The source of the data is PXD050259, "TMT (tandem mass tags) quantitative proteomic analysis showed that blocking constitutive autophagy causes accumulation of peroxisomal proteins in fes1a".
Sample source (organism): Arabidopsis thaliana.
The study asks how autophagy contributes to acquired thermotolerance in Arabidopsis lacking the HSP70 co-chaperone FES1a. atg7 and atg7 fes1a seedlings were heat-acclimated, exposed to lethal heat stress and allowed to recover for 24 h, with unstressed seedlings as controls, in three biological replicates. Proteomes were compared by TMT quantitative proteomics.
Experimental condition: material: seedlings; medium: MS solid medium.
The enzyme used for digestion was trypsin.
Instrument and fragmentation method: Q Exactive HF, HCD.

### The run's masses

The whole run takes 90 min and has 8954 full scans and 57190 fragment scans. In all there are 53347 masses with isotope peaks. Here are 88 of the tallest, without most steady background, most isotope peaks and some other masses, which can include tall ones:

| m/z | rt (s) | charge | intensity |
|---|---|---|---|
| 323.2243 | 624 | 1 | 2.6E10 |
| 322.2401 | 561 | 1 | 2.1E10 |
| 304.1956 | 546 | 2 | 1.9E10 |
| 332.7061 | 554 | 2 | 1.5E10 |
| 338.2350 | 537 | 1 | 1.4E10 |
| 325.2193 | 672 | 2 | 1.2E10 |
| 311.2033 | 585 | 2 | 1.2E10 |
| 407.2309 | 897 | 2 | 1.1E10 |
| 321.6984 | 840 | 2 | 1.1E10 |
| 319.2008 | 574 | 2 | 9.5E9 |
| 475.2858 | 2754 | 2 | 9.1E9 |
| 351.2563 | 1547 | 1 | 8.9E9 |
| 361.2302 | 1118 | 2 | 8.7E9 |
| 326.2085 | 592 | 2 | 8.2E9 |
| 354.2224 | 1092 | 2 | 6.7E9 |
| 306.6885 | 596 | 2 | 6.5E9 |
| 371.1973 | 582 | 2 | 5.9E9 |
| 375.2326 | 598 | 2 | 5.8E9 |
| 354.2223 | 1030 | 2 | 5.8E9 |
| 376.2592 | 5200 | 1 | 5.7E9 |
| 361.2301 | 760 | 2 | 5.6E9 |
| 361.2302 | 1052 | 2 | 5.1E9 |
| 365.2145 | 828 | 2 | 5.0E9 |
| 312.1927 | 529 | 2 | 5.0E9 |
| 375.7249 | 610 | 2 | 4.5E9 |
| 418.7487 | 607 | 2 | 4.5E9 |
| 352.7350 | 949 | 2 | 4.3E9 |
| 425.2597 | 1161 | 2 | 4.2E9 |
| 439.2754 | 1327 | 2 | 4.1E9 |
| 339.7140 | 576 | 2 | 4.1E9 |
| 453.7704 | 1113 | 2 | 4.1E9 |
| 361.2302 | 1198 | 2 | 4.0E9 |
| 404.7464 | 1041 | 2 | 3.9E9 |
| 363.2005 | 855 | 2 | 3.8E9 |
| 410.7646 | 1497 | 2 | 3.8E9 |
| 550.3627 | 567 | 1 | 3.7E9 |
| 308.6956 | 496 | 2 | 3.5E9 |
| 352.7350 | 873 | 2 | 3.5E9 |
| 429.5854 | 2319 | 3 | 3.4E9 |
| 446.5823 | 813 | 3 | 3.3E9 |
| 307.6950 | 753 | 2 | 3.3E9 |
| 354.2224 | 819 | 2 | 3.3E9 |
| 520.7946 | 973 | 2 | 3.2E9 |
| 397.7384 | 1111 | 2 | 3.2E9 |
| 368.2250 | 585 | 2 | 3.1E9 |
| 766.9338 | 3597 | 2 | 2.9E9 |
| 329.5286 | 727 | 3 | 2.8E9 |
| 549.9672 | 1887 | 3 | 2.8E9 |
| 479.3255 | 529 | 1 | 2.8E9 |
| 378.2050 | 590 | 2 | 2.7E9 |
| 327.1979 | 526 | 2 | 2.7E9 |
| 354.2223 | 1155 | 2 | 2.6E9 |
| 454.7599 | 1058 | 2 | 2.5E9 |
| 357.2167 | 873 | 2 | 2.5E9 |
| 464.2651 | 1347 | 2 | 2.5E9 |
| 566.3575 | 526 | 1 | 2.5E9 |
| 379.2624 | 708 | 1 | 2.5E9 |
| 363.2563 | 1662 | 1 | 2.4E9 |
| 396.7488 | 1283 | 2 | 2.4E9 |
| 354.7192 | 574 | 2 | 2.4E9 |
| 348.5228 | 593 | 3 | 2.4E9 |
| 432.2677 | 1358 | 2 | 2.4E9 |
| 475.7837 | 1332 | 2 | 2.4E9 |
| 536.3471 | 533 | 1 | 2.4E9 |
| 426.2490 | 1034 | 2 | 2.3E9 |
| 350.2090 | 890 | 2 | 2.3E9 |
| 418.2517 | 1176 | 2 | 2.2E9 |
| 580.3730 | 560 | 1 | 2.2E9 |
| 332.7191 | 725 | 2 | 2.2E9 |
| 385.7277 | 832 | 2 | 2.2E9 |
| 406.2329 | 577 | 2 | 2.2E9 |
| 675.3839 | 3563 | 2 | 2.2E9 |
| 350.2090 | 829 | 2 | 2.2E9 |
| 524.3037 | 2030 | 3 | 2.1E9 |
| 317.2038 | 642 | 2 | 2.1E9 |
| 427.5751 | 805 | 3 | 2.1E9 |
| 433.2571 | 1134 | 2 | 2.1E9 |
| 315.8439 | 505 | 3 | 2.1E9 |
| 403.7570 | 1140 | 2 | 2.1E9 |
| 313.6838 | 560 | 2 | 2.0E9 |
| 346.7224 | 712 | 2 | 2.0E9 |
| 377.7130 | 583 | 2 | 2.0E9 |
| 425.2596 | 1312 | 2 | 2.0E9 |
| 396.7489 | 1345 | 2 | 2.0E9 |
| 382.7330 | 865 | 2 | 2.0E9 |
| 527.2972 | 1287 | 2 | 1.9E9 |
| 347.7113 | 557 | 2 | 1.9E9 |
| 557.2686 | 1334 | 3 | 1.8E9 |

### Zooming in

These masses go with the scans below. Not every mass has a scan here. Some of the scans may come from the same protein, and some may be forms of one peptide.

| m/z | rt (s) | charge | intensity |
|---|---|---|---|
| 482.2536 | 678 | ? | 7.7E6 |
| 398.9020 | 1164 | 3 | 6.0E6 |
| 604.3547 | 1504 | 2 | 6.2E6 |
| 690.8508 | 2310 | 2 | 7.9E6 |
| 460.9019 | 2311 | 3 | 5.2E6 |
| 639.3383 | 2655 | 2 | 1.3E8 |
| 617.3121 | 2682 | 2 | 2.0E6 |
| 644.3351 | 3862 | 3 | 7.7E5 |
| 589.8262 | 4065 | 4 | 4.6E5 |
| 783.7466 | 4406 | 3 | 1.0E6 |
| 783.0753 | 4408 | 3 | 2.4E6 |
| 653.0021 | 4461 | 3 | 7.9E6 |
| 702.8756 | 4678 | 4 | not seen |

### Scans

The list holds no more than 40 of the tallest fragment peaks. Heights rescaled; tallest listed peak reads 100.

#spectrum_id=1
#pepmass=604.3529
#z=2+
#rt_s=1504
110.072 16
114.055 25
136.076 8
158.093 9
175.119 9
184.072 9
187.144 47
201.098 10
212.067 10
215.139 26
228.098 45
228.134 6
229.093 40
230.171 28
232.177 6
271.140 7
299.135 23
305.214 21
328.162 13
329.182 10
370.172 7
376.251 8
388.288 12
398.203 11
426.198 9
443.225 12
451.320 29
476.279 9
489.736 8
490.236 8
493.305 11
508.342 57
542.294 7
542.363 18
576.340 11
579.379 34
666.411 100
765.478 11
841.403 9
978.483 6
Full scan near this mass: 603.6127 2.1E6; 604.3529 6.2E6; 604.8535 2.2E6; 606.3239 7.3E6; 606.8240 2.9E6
Peak annotations: 187.144 a2, 201.098 int. NN-CO, 215.139 b2, 228.134 int. LN, 229.093 int. NN, 305.214 whole tag, 328.162 int. NNV, 329.182 b3, 426.198 b4-NH3, 443.225 b4, 451.320 y1, 508.342 y2, 542.294 b5, 579.379 y3, 666.411 y4, 765.478 y5
Matches:
1. TLNNVSAGK(+304.21) (secure)

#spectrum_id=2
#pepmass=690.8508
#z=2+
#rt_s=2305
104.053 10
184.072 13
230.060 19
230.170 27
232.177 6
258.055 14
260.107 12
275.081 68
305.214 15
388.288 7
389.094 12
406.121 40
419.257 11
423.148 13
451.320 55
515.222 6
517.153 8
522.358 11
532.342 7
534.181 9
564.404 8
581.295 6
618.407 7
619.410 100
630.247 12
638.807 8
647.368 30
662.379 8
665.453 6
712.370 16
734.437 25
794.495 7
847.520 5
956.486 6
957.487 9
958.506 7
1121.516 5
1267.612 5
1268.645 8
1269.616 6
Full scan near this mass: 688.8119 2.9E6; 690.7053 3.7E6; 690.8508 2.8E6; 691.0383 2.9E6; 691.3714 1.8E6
Peak annotations: 104.053 immonium M, 258.055 b2-NH3, 260.107 int. MQ, 275.081 b2, 305.214 whole tag, 389.094 b3-NH3, 406.121 b3, 451.320 y1, 517.153 b4-NH3, 522.358 y2, 534.181 b4, 619.410 y3, 734.437 y4, 847.520 y5
Matches:
1. C(+57.02)NMQIDPAK(+304.21) (secure)

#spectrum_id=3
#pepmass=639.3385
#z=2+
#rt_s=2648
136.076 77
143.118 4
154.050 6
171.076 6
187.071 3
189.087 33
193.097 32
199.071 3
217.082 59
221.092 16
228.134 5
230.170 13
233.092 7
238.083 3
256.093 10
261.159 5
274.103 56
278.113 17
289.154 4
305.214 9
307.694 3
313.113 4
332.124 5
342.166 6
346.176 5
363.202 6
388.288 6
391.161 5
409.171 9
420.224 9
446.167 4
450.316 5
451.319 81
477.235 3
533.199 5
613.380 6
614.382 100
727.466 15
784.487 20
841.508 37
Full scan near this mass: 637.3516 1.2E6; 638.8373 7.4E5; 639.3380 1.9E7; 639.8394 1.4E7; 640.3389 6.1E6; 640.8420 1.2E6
Peak annotations: 136.076 immonium Y, 187.071 int. EG, 189.087 a2, 193.097 int. GY-CO, 199.071 b2-H2O, 217.082 b2, 221.092 int. GY, 228.134 int. GGL, 256.093 b3-H2O, 274.103 b3, 278.113 int. GYG, 305.214 whole tag, 451.319 y1, 533.199 b6-H2O, 614.382 y2, 727.466 y3, 784.487 y4, 841.508 y5
Matches:
1. SEGYGGLYK(+304.21) (secure)

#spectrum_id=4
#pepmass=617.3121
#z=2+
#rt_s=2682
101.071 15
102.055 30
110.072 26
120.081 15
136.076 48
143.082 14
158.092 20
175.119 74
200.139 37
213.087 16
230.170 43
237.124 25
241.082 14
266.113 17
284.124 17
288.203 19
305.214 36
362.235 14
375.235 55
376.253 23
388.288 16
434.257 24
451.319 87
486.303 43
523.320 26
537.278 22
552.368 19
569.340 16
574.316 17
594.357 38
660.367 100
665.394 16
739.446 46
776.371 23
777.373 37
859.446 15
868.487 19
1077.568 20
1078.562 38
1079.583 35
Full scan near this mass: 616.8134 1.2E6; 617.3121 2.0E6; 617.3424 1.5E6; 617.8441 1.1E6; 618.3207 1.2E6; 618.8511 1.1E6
Peak annotations: 102.055 immonium E, 158.092 y1-NH3, 175.119 y1, 284.124 b3-H2O, 486.303 y4, 569.340 y5-CH4SO, 739.446 y7-CH4SO, 868.487 y8-CH4SO
Matches:
1. (+42.01)-ASTEGLM(+15.99)PITR (uncertain)

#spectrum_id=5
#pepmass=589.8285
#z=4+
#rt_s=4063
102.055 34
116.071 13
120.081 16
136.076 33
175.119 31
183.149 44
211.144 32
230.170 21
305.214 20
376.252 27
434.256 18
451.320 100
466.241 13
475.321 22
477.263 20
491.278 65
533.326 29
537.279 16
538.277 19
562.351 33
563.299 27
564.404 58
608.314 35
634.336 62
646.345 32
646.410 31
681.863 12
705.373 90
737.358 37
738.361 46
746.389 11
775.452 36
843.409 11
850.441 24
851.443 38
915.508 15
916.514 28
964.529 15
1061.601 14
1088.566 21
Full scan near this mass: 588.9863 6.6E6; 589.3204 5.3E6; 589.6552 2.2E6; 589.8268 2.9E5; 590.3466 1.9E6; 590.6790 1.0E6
Peak annotations: no assignments
Matches: none found
Some peaks fit a peptide that may have been co-isolated: (+304.21)-EEAAPLIEAAYQR (3+), giving 175.119 y1, 466.241 y3, 537.279 y4, 563.299 b2, 608.314 y5, 634.336 b3, 705.373 b4, 737.358 y6, 850.441 y7, 915.508 b6

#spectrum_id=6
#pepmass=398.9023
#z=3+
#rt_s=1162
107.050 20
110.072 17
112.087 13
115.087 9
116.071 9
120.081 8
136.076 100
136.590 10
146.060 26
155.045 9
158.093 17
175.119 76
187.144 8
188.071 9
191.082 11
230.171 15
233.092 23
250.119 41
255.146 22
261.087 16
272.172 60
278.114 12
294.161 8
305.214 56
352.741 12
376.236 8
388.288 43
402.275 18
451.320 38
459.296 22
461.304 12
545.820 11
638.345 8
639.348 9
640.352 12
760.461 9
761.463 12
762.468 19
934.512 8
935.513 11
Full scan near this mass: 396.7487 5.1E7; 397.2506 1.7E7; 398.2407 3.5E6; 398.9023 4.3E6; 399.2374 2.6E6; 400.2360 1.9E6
Peak annotations: no assignments
Matches: unidentified

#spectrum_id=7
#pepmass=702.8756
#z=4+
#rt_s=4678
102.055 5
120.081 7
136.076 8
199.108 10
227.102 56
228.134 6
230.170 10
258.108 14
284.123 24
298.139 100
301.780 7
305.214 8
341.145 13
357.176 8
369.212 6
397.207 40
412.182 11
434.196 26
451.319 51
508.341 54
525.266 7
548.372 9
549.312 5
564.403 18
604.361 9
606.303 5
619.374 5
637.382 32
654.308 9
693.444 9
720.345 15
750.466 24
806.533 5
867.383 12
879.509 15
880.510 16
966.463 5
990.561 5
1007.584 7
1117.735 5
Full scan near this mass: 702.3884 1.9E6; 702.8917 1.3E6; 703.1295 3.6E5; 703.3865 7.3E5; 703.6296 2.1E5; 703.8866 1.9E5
Peak annotations: 102.055 immonium E, 305.214 whole tag, 451.319 y1, 564.403 y2, 606.303 b3, 693.444 y3, 720.345 b4, 806.533 y4, 867.383 b5, 966.463 b6
Matches:
1. (+304.21)-EGDNM(+15.99)VEEAPADIPTLLELK(+304.21) (probable)

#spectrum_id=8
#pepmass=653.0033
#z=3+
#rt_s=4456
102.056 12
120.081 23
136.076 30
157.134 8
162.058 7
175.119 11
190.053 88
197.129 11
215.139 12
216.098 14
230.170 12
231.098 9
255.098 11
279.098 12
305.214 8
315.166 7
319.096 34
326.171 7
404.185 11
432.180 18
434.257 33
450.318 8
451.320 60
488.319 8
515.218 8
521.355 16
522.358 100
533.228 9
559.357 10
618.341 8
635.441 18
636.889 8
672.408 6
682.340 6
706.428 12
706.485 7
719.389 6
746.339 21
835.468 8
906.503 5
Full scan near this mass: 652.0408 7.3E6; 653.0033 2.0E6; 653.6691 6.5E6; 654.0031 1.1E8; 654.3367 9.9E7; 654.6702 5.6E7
Peak annotations: 102.056 immonium E, 120.081 immonium F, 175.119 y1, 305.214 whole tag, 434.257 b1, 488.319 y4, 559.357 y5, 618.341 b3, 706.428 y6, 719.389 b4, 835.468 y7, 906.503 y8
Matches:
1. (+304.21)-EPSTSEDAEFASILR with an M+1 precursor (secure)

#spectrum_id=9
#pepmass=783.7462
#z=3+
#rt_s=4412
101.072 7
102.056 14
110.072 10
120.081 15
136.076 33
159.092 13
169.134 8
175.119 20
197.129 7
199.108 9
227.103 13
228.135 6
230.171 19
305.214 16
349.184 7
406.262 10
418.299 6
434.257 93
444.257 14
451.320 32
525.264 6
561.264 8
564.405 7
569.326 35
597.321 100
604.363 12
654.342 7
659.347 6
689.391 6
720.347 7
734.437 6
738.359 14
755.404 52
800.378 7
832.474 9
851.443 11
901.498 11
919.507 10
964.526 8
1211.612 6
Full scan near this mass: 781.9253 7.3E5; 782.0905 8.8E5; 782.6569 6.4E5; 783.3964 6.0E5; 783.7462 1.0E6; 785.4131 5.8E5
Peak annotations: 102.056 immonium E, 110.072 immonium H, 175.119 y1, 305.214 whole tag, 349.184 y3, 561.264 y5, 720.347 b5-H2O, 738.359 b5, 851.443 b6, 964.526 b7
Matches:
1. (+304.21)-SSDGSILLIDEIHTPDSSR with an M+3 precursor (probable)

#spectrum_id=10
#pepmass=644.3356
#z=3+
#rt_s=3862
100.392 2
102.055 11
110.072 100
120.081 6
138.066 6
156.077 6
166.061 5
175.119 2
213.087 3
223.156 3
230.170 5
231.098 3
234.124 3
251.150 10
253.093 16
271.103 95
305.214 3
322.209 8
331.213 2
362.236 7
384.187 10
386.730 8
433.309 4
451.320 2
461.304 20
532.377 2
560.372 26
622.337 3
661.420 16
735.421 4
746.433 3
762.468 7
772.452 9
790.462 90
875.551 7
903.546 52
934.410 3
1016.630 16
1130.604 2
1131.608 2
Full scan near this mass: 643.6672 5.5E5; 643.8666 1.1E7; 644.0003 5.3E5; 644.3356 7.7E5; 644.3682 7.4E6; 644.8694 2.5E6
Peak annotations: 102.055 immonium E, 120.081 immonium F, 175.119 y1, 305.214 whole tag, 622.337 b3, 735.421 b4, 934.410 y8
Matches:
1. (+304.21)-ESTLIFPSEETSER with an M+2 precursor (outside chance)

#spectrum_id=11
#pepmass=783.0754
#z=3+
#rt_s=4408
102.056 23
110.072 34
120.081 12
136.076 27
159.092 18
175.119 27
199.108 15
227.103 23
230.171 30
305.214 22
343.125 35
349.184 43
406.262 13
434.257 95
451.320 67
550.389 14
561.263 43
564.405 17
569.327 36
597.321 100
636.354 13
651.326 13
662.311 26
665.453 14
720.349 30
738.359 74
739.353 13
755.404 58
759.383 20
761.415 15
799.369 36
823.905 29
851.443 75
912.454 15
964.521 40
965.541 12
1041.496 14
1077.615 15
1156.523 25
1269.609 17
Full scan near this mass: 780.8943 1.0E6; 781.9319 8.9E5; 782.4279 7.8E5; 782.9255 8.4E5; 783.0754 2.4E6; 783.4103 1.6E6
Peak annotations: 102.056 immonium E, 110.072 immonium H, 175.119 y1, 199.108 int. TP, 305.214 whole tag, 349.184 y3, 561.263 y5, 651.326 b4, 662.311 y6, 720.349 b5-H2O, 738.359 b5, 799.369 y7, 851.443 b6, 912.454 y8, 964.521 b7, 1041.496 y9, 1077.615 b8, 1156.523 y10, 1269.609 y11
Matches:
1. (+304.21)-SSDGSILLIDEIHTPDSSR with an M+1 precursor (secure)

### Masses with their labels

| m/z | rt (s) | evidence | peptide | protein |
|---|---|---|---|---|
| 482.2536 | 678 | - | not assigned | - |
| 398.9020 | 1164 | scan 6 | not assigned | - |
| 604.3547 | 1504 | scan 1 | TLNNVSAGK(+304.21) | RPN5A |
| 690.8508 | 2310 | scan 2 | C(+57.02)NMQIDPAK(+304.21) | MPT3 |
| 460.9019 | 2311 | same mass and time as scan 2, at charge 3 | C(+57.02)NMQIDPAK(+304.21) | MPT3 |
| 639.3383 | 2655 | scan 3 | SEGYGGLYK(+304.21) | MPT3 |
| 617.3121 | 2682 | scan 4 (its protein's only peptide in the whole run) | (+42.01)-ASTEGLM(+15.99)PITR (uncertain) | TOPTELOMERE.1, if the peptide is right (rests on one peptide) |
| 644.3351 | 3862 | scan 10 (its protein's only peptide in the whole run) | (+304.21)-ESTLIFPSEETSER with an M+2 precursor (only a guess) | GLC, if the peptide is right (rests on one peptide) |
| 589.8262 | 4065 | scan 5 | not assigned | - |
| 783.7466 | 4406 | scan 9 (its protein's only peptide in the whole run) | (+304.21)-SSDGSILLIDEIHTPDSSR with an M+3 precursor | PUR7 (rests on one peptide) |
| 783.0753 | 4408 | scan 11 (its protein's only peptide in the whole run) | (+304.21)-SSDGSILLIDEIHTPDSSR with an M+1 precursor | PUR7 (rests on one peptide) |
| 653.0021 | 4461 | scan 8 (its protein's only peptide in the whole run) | (+304.21)-EPSTSEDAEFASILR with an M+1 precursor | TOPTELOMERE.1 (rests on one peptide) |
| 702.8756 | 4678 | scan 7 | (+304.21)-EGDNM(+15.99)VEEAPADIPTLLELK(+304.21) | RPN5A |

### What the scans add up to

- Scans 1 and 7: 2 peptides of 26S proteasome non-ATPase regulatory subunit 12 homolog A (RPN5A, Q9FIB6). These scans cover residues 94-102 and 194-213 of its 442 residues.
- Scans 2 and 3: 2 peptides of Mitochondrial phosphate carrier protein 3, mitochondrial (MPT3, Q9FMU6). These scans cover residues 104-112 and 223-231 of its 375 residues.